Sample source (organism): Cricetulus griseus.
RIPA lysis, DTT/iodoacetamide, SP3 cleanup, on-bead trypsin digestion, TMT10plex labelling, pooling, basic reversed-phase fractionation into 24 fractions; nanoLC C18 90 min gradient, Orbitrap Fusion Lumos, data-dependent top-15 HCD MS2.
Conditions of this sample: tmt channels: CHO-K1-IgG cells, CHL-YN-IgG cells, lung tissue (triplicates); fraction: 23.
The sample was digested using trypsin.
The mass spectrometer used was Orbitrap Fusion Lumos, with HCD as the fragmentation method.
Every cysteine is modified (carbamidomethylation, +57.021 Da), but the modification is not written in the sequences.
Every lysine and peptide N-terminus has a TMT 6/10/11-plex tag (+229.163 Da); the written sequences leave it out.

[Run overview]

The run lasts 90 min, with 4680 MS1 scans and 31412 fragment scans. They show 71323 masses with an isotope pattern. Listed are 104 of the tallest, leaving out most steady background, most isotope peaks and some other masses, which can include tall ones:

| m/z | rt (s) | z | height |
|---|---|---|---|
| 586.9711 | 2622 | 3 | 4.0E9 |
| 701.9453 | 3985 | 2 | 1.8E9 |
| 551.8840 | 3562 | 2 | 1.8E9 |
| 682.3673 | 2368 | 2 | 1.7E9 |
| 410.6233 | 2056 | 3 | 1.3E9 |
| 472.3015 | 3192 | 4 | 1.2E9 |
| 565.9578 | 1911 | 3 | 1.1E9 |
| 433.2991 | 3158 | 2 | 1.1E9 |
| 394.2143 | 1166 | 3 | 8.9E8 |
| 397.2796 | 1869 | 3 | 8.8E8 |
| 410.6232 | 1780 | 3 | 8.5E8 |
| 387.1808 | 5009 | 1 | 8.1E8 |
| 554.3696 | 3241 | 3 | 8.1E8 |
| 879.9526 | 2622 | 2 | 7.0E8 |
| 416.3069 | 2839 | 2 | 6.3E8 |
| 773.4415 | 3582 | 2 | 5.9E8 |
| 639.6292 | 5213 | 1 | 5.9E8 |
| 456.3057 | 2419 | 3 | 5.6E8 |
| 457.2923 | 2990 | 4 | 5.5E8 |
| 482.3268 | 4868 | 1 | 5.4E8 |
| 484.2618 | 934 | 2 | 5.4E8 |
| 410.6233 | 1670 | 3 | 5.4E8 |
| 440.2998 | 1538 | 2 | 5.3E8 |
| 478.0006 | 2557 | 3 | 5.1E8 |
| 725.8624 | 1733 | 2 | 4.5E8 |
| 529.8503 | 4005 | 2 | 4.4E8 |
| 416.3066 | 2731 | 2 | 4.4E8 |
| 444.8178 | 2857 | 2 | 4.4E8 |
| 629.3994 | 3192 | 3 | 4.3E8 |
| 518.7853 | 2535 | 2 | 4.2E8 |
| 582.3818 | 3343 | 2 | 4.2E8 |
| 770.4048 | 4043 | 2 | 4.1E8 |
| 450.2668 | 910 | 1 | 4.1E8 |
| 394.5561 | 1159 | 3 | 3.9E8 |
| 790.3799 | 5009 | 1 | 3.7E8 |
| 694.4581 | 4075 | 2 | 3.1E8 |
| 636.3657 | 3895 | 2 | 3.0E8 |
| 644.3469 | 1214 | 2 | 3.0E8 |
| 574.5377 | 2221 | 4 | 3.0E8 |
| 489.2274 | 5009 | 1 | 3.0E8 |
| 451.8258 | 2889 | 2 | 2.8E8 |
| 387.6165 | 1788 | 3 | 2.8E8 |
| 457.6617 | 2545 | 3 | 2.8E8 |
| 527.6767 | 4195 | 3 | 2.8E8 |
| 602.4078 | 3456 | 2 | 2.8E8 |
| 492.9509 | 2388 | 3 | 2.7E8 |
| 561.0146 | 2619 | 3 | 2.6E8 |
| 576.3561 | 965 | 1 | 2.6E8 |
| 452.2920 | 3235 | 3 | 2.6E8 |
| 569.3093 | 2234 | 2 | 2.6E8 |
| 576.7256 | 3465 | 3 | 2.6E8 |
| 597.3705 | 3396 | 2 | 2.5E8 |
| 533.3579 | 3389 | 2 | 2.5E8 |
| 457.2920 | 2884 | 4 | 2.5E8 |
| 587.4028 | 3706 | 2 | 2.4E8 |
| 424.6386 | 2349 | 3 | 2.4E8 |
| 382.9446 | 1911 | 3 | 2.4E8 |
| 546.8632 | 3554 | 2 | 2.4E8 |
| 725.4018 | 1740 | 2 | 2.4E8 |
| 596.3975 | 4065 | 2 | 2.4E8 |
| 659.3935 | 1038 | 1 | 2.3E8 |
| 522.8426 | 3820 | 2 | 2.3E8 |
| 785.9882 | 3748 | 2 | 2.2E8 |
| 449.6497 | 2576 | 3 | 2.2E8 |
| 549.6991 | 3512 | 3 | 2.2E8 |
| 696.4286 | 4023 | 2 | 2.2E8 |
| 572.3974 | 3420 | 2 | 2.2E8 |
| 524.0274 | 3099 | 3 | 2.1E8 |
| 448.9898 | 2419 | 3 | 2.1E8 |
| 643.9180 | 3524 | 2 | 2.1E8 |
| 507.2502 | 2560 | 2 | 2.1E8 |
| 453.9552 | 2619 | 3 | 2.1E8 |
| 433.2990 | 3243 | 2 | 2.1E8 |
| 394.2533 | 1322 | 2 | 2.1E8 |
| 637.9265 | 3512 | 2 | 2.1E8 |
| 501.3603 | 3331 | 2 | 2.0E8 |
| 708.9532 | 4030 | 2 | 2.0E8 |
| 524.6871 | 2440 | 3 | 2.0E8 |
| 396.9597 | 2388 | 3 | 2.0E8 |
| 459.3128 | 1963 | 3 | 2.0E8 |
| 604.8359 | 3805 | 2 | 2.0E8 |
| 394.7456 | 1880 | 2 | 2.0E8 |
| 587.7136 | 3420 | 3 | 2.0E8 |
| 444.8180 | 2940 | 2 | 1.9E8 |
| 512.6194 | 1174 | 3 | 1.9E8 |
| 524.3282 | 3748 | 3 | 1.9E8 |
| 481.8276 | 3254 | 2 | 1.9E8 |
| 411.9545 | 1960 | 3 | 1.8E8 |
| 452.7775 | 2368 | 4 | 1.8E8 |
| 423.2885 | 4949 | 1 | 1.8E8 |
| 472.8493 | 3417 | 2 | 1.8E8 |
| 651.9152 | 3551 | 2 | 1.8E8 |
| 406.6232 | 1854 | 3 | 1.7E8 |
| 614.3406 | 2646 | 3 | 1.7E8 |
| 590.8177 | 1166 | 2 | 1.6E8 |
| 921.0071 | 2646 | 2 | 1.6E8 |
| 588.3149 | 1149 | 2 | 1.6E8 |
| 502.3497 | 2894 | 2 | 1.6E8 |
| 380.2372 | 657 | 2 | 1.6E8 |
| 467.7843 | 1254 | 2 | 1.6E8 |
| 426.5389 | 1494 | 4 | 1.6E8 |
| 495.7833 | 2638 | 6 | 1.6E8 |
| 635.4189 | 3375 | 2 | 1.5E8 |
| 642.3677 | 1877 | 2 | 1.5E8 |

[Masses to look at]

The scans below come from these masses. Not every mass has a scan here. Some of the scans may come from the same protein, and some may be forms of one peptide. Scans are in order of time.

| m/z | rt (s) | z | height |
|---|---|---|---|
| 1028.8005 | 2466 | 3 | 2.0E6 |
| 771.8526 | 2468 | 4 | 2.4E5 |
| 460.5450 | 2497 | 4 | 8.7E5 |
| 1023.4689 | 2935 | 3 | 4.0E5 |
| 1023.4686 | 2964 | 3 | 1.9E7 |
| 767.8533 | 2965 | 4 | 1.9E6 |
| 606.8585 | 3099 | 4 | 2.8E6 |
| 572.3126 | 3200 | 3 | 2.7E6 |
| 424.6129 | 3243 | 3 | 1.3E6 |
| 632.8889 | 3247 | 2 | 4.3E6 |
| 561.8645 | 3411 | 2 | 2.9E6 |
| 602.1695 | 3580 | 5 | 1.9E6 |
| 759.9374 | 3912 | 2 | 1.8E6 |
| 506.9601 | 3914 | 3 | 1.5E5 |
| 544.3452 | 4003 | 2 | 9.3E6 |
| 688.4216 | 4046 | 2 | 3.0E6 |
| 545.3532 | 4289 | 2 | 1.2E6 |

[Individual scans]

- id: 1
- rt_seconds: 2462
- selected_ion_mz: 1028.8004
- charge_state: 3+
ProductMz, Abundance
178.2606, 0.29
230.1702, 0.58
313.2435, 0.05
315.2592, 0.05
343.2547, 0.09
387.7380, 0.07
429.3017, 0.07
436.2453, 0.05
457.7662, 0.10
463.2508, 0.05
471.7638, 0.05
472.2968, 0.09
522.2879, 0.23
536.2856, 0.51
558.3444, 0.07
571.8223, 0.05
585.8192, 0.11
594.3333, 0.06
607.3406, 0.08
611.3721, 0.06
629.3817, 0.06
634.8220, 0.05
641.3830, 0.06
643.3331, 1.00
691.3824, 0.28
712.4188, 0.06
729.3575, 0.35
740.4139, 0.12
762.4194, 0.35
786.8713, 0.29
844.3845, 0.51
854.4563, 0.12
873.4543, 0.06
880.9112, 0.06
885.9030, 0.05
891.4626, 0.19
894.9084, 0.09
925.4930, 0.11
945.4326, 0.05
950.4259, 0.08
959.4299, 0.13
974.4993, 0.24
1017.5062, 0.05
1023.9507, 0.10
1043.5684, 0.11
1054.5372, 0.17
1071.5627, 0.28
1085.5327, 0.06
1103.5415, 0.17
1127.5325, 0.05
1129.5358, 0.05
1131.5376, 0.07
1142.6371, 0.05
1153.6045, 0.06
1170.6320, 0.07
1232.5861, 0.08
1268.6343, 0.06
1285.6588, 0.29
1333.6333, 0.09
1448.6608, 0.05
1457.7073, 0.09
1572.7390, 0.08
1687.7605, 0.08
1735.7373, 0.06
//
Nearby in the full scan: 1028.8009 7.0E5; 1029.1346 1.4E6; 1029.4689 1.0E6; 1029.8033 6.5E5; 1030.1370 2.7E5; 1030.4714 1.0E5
Peak annotations:
y4 691.3824
y5 762.4194
y6 891.4626
b1 343.2547
b2 472.2968
b5++ 436.2453
b6++ 471.7638
b7 1071.5627
b7++ 536.2856
b8 1170.6320
b8++ 585.8192
b9 1285.6588
b9++ 643.3331
b11 1457.7073
b11++ 729.3575
b12 1572.7390
b12++ 786.8713
b13 1687.7605
b13++ 844.3845
b14++ 894.9084
b15++ 959.4299
b16++ 1023.9507
y6-H2O 873.4543
y7-CH4SO 974.4993
y8-CH4SO 1103.5415
y9-CH4SO 1232.5861
y10-CH4SO 1333.6333
y11-CH4SO 1448.6608
y14-CH4SO 1735.7373
b3-NH3 611.3721
b4-NH3 740.4139
b5-NH3 854.4563
b6-NH3 925.4930
b6-NH3++ 463.2508
b7-NH3 1054.5372
b8-NH3 1153.6045
b9-NH3 1268.6343
b9-NH3++ 634.8220
b14-H2O++ 885.9030
b15-H2O++ 950.4259
a1 315.2592
a7 1043.5684
a8 1142.6371
int. AK 429.3017
int. EAK 558.3444
int. EAKA 629.3817
tag ion 230.1702
Best match: LERENAEVDGDDDTEEM[+15.9949]EAKAED, secure
Protein: Eukaryotic translation initiation factor 2 subunit 1 (Eif2s1, G3H1M4)

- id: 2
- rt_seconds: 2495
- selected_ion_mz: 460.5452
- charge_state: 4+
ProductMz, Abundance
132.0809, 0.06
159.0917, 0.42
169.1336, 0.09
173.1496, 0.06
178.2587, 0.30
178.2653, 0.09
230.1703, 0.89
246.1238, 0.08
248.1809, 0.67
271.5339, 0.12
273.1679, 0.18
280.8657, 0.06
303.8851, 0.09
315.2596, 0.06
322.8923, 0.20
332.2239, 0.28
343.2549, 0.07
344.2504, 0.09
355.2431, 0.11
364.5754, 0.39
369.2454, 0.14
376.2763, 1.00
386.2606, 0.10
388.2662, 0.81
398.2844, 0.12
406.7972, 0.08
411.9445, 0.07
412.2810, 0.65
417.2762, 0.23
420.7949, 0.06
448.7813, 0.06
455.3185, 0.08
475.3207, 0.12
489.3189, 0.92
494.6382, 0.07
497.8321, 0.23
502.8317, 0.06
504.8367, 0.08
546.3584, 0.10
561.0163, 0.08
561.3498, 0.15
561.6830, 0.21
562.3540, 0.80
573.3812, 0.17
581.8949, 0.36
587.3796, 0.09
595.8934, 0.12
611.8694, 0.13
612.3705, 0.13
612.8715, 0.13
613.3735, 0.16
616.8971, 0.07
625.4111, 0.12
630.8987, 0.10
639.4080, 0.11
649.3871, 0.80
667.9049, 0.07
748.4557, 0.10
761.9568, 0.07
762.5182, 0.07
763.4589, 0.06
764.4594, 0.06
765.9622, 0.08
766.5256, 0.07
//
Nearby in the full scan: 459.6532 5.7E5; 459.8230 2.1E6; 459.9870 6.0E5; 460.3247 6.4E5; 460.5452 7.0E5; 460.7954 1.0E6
Peak annotations:
y1 376.2763
y2 562.3540
y3 649.3871
y4 748.4557
b3++ 420.7949
b3+++ 280.8657
b5++ 497.8321
b5+++ 332.2239
b6++ 546.3584
b6+++ 364.5754
b7++ 595.8934
b8++ 639.4080
y2-NH3++ 273.1679
b3-NH3++ 412.2810
b5-NH3++ 489.3189
b7-NH3++ 587.3796
b8-NH3++ 630.8987
int. PK 455.3185
W immonium 159.0917
tag ion 230.1703
Best match: RPKPGPVSWK, secure
Protein: Protein SCO1 homolog, mitochondrial isoform X2 (LOC100770124, A0A3L7GMK4)

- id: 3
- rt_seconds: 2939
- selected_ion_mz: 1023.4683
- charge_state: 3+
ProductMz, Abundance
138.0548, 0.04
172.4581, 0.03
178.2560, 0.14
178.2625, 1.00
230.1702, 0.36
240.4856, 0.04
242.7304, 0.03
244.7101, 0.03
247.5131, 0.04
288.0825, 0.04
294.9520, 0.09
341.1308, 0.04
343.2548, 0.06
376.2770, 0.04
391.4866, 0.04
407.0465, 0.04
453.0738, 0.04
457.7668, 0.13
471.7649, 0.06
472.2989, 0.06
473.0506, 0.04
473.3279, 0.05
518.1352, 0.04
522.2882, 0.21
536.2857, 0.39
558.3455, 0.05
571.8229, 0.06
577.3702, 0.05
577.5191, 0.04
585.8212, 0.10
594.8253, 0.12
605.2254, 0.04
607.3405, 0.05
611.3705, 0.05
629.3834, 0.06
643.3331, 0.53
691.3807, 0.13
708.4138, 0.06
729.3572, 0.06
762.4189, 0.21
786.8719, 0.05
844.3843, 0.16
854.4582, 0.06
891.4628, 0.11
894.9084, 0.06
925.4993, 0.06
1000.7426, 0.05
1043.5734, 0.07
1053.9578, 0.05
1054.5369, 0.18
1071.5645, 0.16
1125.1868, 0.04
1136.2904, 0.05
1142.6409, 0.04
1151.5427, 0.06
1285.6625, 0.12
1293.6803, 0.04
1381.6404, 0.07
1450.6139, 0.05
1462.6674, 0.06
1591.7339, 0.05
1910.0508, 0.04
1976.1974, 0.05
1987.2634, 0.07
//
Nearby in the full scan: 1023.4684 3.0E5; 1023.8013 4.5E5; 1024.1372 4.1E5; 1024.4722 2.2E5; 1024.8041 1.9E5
Compared with scan 1, this peptide measures about 16.00 Da lighter. The peaks in common include that scan's b9++, b11++, b12++, b13++, b14++, y4, y5 and y6.
Peak annotations:
y4 691.3807
y5 762.4189
y6 891.4628
y8 1151.5427
y10 1381.6404
b1 343.2548
b2 472.2989
b6++ 471.7649
b7 1071.5645
b7++ 536.2857
b8++ 585.8212
b9 1285.6625
b9++ 643.3331
b11++ 729.3572
b12++ 786.8719
b13++ 844.3843
b14++ 894.9084
b3-NH3 611.3705
b5-NH3 854.4582
b6-NH3 925.4993
b7-NH3 1054.5369
a7 1043.5734
int. DGD 288.0825
int. EAK 558.3455
int. EAKA 629.3834
tag ion 230.1702
Best match: LERENAEVDGDDDTEEMEAKAED, secure
Protein: Eukaryotic translation initiation factor 2 subunit 1 (Eif2s1, G3H1M4)

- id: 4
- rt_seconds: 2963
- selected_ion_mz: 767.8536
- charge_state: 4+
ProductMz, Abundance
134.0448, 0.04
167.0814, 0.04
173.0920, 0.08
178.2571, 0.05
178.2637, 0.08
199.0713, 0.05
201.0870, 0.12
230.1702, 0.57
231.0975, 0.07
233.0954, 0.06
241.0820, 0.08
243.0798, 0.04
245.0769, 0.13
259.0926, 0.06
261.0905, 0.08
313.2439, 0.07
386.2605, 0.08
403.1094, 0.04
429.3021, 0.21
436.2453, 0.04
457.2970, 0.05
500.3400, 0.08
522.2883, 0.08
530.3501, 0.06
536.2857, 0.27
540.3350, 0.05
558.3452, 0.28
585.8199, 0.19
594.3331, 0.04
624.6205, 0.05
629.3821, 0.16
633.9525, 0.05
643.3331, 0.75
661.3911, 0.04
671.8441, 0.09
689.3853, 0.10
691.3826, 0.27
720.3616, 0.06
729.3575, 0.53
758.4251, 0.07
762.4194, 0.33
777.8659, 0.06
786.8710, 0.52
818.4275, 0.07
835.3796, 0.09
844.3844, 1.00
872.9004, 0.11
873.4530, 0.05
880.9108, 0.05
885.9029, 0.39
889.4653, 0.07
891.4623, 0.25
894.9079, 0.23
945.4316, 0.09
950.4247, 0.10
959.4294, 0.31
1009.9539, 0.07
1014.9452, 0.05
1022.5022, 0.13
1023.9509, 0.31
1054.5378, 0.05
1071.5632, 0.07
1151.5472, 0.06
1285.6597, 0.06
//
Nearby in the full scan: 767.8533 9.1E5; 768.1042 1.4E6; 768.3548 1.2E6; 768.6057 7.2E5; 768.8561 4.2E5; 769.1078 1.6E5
The same neutral mass as scan 3, at another charge and at about the same time. Shared peaks include scan 3's b11++, b12++, b13++, b14++, y4, y5, y6 and y8.
Peak annotations:
y1 134.0448
y4 691.3826
y5 762.4194
y6 891.4623
y7 1022.5022
y8 1151.5472
b5++ 436.2453
b7 1071.5632
b7++ 536.2857
b8++ 585.8199
b9 1285.6597
b9++ 643.3331
b10++ 671.8441
b11++ 729.3575
b12++ 786.8710
b13++ 844.3844
b14++ 894.9079
b15++ 959.4294
b16++ 1023.9509
y2-H2O 245.0769
y6-H2O 873.4530
b7-NH3 1054.5378
b12-H2O++ 777.8659
b13-H2O++ 835.3796
b14-H2O++ 885.9029
b15-H2O++ 950.4247
b16-H2O++ 1014.9452
int. AE-CO 173.0920
int. AE 201.0870
int. TE 231.0975
int. EM-CO 233.0954
int. EE-H2O 241.0820
int. EM-H2O 243.0798
int. EE 259.0926
int. EM 261.0905
int. DGDD 403.1094
int. AK 429.3021
int. AKA 500.3400
int. EAK-H2O 540.3350
int. EAK 558.3452
int. EAKA 629.3821
int. MEAK 689.3853
tag ion 230.1702
Best match: LERENAEVDGDDDTEEMEAKAED, secure
Protein: Eukaryotic translation initiation factor 2 subunit 1 (Eif2s1, G3H1M4)

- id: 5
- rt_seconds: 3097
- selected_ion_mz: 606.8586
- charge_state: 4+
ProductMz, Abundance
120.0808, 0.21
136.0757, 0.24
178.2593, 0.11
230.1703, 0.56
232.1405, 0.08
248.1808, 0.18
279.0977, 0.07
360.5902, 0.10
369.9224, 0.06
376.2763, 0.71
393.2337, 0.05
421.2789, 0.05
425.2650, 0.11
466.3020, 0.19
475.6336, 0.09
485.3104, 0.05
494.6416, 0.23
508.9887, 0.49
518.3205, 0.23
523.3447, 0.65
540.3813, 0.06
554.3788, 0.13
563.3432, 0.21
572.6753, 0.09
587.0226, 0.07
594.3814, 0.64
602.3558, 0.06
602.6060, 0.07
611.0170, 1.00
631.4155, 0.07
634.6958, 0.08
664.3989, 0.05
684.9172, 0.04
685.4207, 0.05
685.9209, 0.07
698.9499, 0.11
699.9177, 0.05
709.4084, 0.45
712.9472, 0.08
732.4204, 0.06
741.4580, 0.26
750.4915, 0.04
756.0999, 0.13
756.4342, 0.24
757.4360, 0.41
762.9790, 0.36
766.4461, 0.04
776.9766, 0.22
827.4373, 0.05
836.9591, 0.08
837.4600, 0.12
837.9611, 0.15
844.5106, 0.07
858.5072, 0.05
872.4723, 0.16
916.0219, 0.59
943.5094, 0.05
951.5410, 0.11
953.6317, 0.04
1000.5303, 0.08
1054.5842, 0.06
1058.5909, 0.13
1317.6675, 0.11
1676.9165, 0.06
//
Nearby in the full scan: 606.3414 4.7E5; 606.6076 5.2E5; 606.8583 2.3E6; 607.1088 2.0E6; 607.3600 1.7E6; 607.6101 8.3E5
Peak annotations:
y1 376.2763
y2 523.3447
y3 594.3814
y4 709.4084
y5 872.4723
y6 943.5094
y7 1000.5303
y10 1317.6675
y11++ 837.9611
b1 393.2337
b2 750.4915
b3++ 554.3788
b3+++ 369.9224
b5++ 631.4155
b5+++ 421.2789
b6++ 712.9472
b6+++ 475.6336
b7++ 741.4580
b7+++ 494.6416
b8++ 776.9766
b8+++ 518.3205
b9++ 858.5072
b9+++ 572.6753
b10++ 916.0219
b10+++ 611.0170
b11++ 951.5410
b11+++ 634.6958
parent-H2O++++ 602.3558
parent-NH3++++ 602.6060
int. YD 279.0977
F immonium 120.0808
Y immonium 136.0757
tag ion 230.1703
Best match: YKKPGYGAYDAFK, secure
Protein: Eukaryotic translation initiation factor 2 subunit 1 (Eif2s1, G3H1M4)

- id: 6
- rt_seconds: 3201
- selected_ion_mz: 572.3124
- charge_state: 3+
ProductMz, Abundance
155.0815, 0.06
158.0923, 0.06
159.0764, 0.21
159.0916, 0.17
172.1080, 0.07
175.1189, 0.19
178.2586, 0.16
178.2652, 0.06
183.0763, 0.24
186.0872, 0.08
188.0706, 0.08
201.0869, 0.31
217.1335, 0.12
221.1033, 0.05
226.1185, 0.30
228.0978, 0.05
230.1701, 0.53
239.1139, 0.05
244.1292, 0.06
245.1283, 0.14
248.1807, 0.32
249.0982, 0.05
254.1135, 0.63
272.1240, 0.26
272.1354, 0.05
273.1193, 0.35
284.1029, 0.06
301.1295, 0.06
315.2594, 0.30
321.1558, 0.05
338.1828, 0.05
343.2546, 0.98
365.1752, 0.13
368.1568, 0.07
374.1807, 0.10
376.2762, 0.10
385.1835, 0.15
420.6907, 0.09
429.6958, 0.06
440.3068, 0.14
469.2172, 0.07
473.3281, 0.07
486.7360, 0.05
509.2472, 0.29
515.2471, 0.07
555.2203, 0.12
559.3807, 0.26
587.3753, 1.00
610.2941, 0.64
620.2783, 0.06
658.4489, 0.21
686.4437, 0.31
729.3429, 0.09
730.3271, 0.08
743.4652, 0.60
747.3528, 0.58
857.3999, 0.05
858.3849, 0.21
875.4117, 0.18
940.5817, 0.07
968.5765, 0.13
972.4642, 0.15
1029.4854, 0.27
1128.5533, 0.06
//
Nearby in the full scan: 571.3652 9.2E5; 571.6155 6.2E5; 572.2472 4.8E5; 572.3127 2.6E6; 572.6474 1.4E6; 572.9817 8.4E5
Peak annotations:
y1 175.1189
y2 338.1828
y4 509.2472
y5 610.2941
y6 747.3528
y6++ 374.1807
y7 875.4117
y8 972.4642
y8++ 486.7360
y9 1029.4854
y9++ 515.2471
y10 1128.5533
b1 343.2546
b2 440.3068
b3 587.3753
b4 686.4437
b5 743.4652
b7 968.5765
y1-NH3 158.0923
y2-NH3 321.1558
y6-H2O 729.3429
y6-NH3 730.3271
y6-H2O++ 365.1752
y7-H2O 857.3999
y7-NH3 858.3849
y7-NH3++ 429.6958
a1 315.2594
a3 559.3807
a4 658.4489
a7 940.5817
int. GP 155.0815
int. TG 159.0764
int. PF-CO 217.1335
int. HT-H2O 221.1033
int. PQ 226.1185
int. HT 239.1139
int. PF 245.1283
int. TGN 273.1193
tag ion 230.1701
Best match: LPFVGPQHTGNYR, secure
Protein: Alpha-1B-glycoprotein isoform X2 (LOC100759976, A0A9J7H654)

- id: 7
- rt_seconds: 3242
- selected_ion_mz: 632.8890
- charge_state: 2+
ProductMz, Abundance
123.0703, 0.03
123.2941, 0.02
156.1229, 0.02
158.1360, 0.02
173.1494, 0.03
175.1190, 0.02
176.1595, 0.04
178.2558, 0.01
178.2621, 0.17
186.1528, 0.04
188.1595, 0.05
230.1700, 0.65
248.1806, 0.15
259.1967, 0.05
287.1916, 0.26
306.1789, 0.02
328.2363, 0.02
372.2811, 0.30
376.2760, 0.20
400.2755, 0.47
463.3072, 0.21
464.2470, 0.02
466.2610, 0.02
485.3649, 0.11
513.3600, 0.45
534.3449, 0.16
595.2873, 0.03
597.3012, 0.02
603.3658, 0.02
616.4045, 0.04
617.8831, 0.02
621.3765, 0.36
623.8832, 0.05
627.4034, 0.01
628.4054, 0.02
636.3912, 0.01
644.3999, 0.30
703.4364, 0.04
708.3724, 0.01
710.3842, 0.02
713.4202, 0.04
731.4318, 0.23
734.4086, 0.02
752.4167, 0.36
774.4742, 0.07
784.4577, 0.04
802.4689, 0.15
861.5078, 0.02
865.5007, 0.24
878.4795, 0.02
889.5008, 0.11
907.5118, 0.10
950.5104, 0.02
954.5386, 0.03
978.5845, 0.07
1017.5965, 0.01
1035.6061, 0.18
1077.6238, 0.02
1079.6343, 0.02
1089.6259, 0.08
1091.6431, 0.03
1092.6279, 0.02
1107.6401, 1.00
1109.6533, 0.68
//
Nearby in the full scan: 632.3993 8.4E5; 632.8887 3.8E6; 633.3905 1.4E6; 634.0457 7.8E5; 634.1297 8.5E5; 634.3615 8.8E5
Peak annotations:
y1 376.2760
y2 463.3072
y3 534.3449
y4 621.3765
y5 752.4167
y6 865.5007
y7 978.5845
b1 287.1916
b2 400.2755
b3 513.3600
b4 644.3999
b5 731.4318
b6 802.4689
b7 889.5008
y4-H2O 603.3658
y5-H2O 734.4086
b5-H2O 713.4202
b6-H2O 784.4577
a1 259.1967
a2 372.2811
a3 485.3649
a4 616.4045
a5 703.4364
a6 774.4742
a7 861.5078
parent-H2O++ 623.8832
tag ion 230.1700
Best match: GLLMSASK, secure
Protein: SEC14-like protein 4 (H671_1g2877, A0A061ILN2)

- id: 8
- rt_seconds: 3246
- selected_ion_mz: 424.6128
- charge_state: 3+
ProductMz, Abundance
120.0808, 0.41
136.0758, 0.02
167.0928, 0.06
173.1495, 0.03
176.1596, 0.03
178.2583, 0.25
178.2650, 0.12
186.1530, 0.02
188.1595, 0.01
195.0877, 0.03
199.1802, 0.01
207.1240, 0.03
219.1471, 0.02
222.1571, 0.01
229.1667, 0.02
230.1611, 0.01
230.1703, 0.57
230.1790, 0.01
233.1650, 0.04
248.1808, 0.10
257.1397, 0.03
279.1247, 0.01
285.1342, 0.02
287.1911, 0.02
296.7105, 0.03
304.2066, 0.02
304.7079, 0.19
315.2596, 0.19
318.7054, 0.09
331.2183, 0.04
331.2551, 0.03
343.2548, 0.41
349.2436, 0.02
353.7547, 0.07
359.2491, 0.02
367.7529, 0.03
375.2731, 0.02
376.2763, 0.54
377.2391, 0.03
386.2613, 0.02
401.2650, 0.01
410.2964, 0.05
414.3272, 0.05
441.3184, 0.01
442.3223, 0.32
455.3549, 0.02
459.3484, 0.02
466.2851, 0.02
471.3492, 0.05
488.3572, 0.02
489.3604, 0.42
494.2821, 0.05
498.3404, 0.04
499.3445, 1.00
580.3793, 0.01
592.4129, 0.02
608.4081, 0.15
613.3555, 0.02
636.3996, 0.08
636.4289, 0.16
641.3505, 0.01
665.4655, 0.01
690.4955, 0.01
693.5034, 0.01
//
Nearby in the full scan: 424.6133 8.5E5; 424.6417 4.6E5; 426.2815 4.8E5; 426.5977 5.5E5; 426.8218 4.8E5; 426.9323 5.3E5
Peak annotations:
y1 376.2763
y2 489.3604
y3 636.4289
b1 343.2548
b2 442.3223
b3 499.3445
b4 636.3996
b4++ 318.7054
y1-NH3 359.2491
a1 315.2596
a2 414.3272
a3 471.3492
a4 608.4081
int. GH-CO 167.0928
int. GH 195.0877
int. HF-CO 257.1397
int. HF 285.1342
F immonium 120.0808
tag ion 230.1703
Best match: LVGHFIK, secure
Protein: Uridine phosphorylase (Upp1, A0A8C2LQS1)

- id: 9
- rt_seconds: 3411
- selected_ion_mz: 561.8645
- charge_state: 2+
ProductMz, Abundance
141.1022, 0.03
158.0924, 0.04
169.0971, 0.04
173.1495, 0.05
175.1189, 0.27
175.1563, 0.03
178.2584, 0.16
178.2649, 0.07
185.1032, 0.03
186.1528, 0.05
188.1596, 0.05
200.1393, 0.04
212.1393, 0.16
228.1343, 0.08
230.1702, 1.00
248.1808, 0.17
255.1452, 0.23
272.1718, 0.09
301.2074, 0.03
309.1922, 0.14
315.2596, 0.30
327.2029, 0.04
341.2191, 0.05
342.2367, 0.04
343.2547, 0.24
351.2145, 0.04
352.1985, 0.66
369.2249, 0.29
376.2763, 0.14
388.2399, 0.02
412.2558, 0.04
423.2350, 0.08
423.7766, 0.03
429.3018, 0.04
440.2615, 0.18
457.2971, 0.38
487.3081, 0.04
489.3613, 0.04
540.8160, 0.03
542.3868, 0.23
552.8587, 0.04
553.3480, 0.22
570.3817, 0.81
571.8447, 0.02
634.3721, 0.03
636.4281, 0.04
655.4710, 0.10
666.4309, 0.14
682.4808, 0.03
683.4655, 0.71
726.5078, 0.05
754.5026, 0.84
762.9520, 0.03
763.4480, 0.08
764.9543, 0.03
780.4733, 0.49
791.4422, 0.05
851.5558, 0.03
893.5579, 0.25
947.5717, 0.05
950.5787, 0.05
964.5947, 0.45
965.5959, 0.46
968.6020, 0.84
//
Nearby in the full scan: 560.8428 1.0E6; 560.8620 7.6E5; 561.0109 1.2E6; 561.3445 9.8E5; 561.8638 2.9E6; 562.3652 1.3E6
Peak annotations:
y1 175.1189
y2 272.1718
y3 369.2249
y4 440.2615
y5 553.3480
y6 666.4309
y7 780.4733
b1 343.2547
b2 457.2971
b3 570.3817
b4 683.4655
b5 754.5026
b6 851.5558
y1-NH3 158.0924
y2-NH3 255.1452
y3-H2O 351.2145
y3-NH3 352.1985
y4-NH3 423.2350
y7-NH3 763.4480
a1 315.2596
a2 429.3018
a3 542.3868
a4 655.4710
a5 726.5078
parent-H2O++ 552.8587
int. AP-CO 141.1022
int. AP 169.0971
int. NL-CO 200.1393
int. NL 228.1343
int. NLI 341.2191
int. NLIA 412.2558
tag ion 230.1702
Best match: INLIAPPR, secure
Protein: Eukaryotic translation initiation factor 2 subunit 1 (Eif2s1, G3H1M4)

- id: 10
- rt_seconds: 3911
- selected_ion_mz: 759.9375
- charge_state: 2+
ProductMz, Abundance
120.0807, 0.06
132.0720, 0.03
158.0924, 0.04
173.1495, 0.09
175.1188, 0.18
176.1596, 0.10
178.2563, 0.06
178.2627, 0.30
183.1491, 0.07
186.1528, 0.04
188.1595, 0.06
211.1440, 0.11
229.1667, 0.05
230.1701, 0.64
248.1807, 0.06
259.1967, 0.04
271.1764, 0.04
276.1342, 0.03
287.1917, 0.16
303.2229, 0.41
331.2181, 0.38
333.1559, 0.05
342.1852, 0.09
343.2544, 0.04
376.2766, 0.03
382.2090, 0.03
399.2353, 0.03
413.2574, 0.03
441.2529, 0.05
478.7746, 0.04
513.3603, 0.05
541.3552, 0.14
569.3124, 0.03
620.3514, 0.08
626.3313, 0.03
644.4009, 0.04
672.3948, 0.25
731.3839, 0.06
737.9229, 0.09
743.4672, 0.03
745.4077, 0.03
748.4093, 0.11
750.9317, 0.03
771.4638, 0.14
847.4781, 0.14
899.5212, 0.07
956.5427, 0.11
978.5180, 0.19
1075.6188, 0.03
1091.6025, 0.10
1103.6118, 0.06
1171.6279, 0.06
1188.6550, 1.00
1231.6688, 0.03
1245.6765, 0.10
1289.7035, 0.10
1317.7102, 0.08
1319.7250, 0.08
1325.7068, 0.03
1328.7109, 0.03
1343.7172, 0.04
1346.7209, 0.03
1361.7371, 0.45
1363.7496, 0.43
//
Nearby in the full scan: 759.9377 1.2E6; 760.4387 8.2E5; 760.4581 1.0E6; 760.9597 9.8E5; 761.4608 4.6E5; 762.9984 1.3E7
Peak annotations:
y1 175.1188
y5 620.3514
y6 748.4093
y7 847.4781
y8 978.5180
y9 1091.6025
y10 1188.6550
b1 331.2181
b3 541.3552
b4 672.3948
b5 771.4638
b6 899.5212
b7 956.5427
b8 1103.6118
b9 1231.6688
y1-NH3 158.0924
y2-NH3 271.1764
y3-NH3 399.2353
y6-NH3 731.3839
y10-NH3 1171.6279
a1 303.2229
a3 513.3603
a4 644.4009
a5 743.4672
a8 1075.6188
parent-H2O++ 750.9317
int. PL-CO 183.1491
int. PL 211.1440
int. FQ 276.1342
int. QGF 333.1559
int. PLM 342.1852
int. PLMV 441.2529
int. PLMVQ 569.3124
int. PLMVQG 626.3313
F immonium 120.0807
tag ion 230.1701
Best match: TPLMVQGFQLR, secure
Protein: Alpha-1B-glycoprotein isoform X2 (LOC100759976, A0A9J7H654)

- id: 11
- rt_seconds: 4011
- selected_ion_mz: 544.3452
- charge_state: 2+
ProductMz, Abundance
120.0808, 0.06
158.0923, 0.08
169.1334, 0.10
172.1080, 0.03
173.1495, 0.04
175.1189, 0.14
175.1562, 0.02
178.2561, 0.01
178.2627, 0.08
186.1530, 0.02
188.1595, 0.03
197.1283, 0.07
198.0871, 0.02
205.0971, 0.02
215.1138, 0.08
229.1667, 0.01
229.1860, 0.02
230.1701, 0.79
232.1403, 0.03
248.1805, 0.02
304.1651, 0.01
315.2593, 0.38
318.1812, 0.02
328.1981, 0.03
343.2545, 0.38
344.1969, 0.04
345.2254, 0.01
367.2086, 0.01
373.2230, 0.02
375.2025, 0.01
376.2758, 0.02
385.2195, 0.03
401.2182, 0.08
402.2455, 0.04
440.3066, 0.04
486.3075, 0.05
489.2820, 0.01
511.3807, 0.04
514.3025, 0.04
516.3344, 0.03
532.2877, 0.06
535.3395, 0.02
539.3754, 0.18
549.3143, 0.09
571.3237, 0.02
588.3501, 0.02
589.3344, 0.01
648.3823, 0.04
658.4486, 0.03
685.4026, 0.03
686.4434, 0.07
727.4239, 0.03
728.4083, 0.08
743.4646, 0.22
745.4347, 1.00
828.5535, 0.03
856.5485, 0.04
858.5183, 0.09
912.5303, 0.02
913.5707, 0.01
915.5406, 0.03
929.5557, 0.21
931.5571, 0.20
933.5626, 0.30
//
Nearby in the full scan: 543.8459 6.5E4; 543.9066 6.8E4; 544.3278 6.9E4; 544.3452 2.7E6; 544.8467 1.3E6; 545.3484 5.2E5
Peak annotations:
y1 175.1189
y2 232.1403
y3 345.2254
y4 402.2455
y5 549.3143
y6 648.3823
y7 745.4347
y7++ 373.2230
b1 343.2545
b2 440.3066
b3 539.3754
b4 686.4434
b5 743.4646
b6 856.5485
b7 913.5707
y1-NH3 158.0923
y2-NH3 215.1138
y3-NH3 328.1981
y4-NH3 385.2195
y5-NH3 532.2877
y7-NH3 728.4083
a1 315.2593
a3 511.3807
a4 658.4486
a6 828.5535
parent-H2O++ 535.3395
int. PV-CO 169.1334
int. PV 197.1283
int. FG 205.0971
int. VFG 304.1651
int. FGL 318.1812
int. PVF 344.1969
int. FGLG 375.2025
int. PVFG 401.2182
int. PVFGL 514.3025
int. PVFGLG 571.3237
F immonium 120.0808
tag ion 230.1701
Best match: LPVFGLGR, secure
Protein: 28S ribosomal protein S34, mitochondrial (Mrps34, G3HBN7)

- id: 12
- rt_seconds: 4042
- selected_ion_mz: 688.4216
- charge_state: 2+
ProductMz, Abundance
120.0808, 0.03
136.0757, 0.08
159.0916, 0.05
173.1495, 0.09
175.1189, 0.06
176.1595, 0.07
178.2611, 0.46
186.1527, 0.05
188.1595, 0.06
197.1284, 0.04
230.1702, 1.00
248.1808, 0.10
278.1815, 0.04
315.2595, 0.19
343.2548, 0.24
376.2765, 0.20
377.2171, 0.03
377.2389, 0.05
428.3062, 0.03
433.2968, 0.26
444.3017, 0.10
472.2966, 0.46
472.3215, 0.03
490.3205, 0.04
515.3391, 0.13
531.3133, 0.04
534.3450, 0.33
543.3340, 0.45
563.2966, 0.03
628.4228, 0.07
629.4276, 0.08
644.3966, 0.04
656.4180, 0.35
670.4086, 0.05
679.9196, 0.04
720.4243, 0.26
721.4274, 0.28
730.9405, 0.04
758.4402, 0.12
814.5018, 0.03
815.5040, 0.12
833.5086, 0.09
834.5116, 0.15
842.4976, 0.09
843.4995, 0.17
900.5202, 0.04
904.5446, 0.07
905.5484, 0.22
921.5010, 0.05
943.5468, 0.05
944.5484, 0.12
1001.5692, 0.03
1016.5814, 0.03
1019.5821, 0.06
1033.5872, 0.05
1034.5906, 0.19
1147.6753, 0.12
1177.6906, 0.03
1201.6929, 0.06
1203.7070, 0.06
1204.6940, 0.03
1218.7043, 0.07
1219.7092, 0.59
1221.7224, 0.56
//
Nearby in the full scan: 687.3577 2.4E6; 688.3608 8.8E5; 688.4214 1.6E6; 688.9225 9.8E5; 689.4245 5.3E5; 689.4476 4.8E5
Peak annotations:
y1 376.2765
y2 433.2968
y3 534.3450
y4 720.4243
y5 833.5086
y6 904.5446
y7 1033.5872
b1 343.2548
b2 472.2966
b3 543.3340
b4 656.4180
b5 842.4976
b6 943.5468
y5-H2O 815.5040
a1 315.2595
a2 444.3017
a3 515.3391
a4 628.4228
a5 814.5018
W immonium 159.0916
tag ion 230.1702
Best match: LEALWTGK, secure
Protein: Alpha-1B-glycoprotein isoform X2 (LOC100759976, A0A9J7H654)

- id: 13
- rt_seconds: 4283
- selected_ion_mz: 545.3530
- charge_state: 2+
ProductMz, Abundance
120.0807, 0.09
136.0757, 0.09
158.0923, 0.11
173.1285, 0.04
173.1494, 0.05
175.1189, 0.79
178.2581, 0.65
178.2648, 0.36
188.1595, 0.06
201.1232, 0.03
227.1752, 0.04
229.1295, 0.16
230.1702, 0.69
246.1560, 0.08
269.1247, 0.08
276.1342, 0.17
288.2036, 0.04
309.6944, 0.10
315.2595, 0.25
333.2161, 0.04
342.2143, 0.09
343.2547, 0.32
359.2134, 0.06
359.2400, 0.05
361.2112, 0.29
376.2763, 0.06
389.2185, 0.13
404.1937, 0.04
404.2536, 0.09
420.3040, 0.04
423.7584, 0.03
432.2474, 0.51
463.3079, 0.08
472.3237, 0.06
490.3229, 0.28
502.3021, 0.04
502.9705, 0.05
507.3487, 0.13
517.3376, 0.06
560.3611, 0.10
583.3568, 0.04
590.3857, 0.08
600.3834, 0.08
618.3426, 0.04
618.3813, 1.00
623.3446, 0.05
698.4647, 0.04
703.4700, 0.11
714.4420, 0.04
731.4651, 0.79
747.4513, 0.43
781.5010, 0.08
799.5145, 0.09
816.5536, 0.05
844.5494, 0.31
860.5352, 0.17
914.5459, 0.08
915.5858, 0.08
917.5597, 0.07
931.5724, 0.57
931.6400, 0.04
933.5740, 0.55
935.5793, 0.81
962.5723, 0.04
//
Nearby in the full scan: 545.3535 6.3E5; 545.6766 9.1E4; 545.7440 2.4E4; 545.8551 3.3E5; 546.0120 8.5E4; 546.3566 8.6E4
Peak annotations:
y1 175.1189
y2 246.1560
y3 359.2400
y4 472.3237
y5 600.3834
y6 747.4513
b1 343.2547
b2 490.3229
b3 618.3813
b4 731.4651
b5 844.5494
b6 915.5858
y1-NH3 158.0923
y2-NH3 229.1295
y3-NH3 342.2143
y5-NH3 583.3568
b4-NH3 714.4420
a1 315.2595
a3 590.3857
a4 703.4700
a5 816.5536
int. LL 227.1752
int. FQ 276.1342
int. FQL 389.2185
int. FQLL 502.3021
F immonium 120.0807
tag ion 230.1702
Best match: LFQLLAR, secure
Protein: 28S ribosomal protein S34, mitochondrial (Mrps34, G3HBN7)

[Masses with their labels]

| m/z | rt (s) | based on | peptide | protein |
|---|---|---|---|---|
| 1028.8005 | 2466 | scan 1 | LERENAEVDGDDDTEEM[+15.9949]EAKAED | Eif2s1 |
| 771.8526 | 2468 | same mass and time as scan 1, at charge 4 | LERENAEVDGDDDTEEM[+15.9949]EAKAED | Eif2s1 |
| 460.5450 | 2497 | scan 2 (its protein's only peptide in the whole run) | RPKPGPVSWK | Protein SCO1 homolog, mitochondrial isoform X2 (A0A3L7GMK4) (rests on one peptide) |
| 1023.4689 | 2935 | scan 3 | LERENAEVDGDDDTEEMEAKAED | Eif2s1 |
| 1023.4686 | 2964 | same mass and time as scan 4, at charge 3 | LERENAEVDGDDDTEEMEAKAED | Eif2s1 |
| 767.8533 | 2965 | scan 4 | LERENAEVDGDDDTEEMEAKAED | Eif2s1 |
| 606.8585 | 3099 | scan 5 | YKKPGYGAYDAFK | Eif2s1 |
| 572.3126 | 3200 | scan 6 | LPFVGPQHTGNYR | Alpha-1B-glycoprotein isoform X2 (A0A9J7H654) |
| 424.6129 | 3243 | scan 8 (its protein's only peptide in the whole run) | LVGHFIK | Upp1 (rests on one peptide) |
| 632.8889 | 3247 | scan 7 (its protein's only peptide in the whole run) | GLLMSASK | SEC14-like protein 4 (A0A061ILN2) (rests on one peptide) |
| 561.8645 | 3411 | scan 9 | INLIAPPR | Eif2s1 |
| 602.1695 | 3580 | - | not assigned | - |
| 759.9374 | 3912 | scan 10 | TPLMVQGFQLR | Alpha-1B-glycoprotein isoform X2 (A0A9J7H654) |
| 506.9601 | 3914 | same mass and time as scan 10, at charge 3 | TPLMVQGFQLR | Alpha-1B-glycoprotein isoform X2 (A0A9J7H654) |
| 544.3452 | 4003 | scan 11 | LPVFGLGR | Mrps34 |
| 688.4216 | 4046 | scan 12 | LEALWTGK | Alpha-1B-glycoprotein isoform X2 (A0A9J7H654) |
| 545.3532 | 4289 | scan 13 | LFQLLAR | Mrps34 |

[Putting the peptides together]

- Scans 1, 3, 4, 5 and 9: 3 peptides of Eukaryotic translation initiation factor 2 subunit 1 (Eif2s1, G3H1M4). These scans cover residues 142-154, 227-234 and 293-315 of its 315 residues.
- Scans 6, 10 and 12: 3 peptides of Alpha-1B-glycoprotein isoform X2 (LOC100759976, A0A9J7H654). These scans cover residues 246-256, 422-429 and 475-487 of its 714 residues.
- Scans 11 and 13: 2 peptides of 28S ribosomal protein S34, mitochondrial (Mrps34, G3HBN7). These scans cover residues 64-78 of its 218 residues.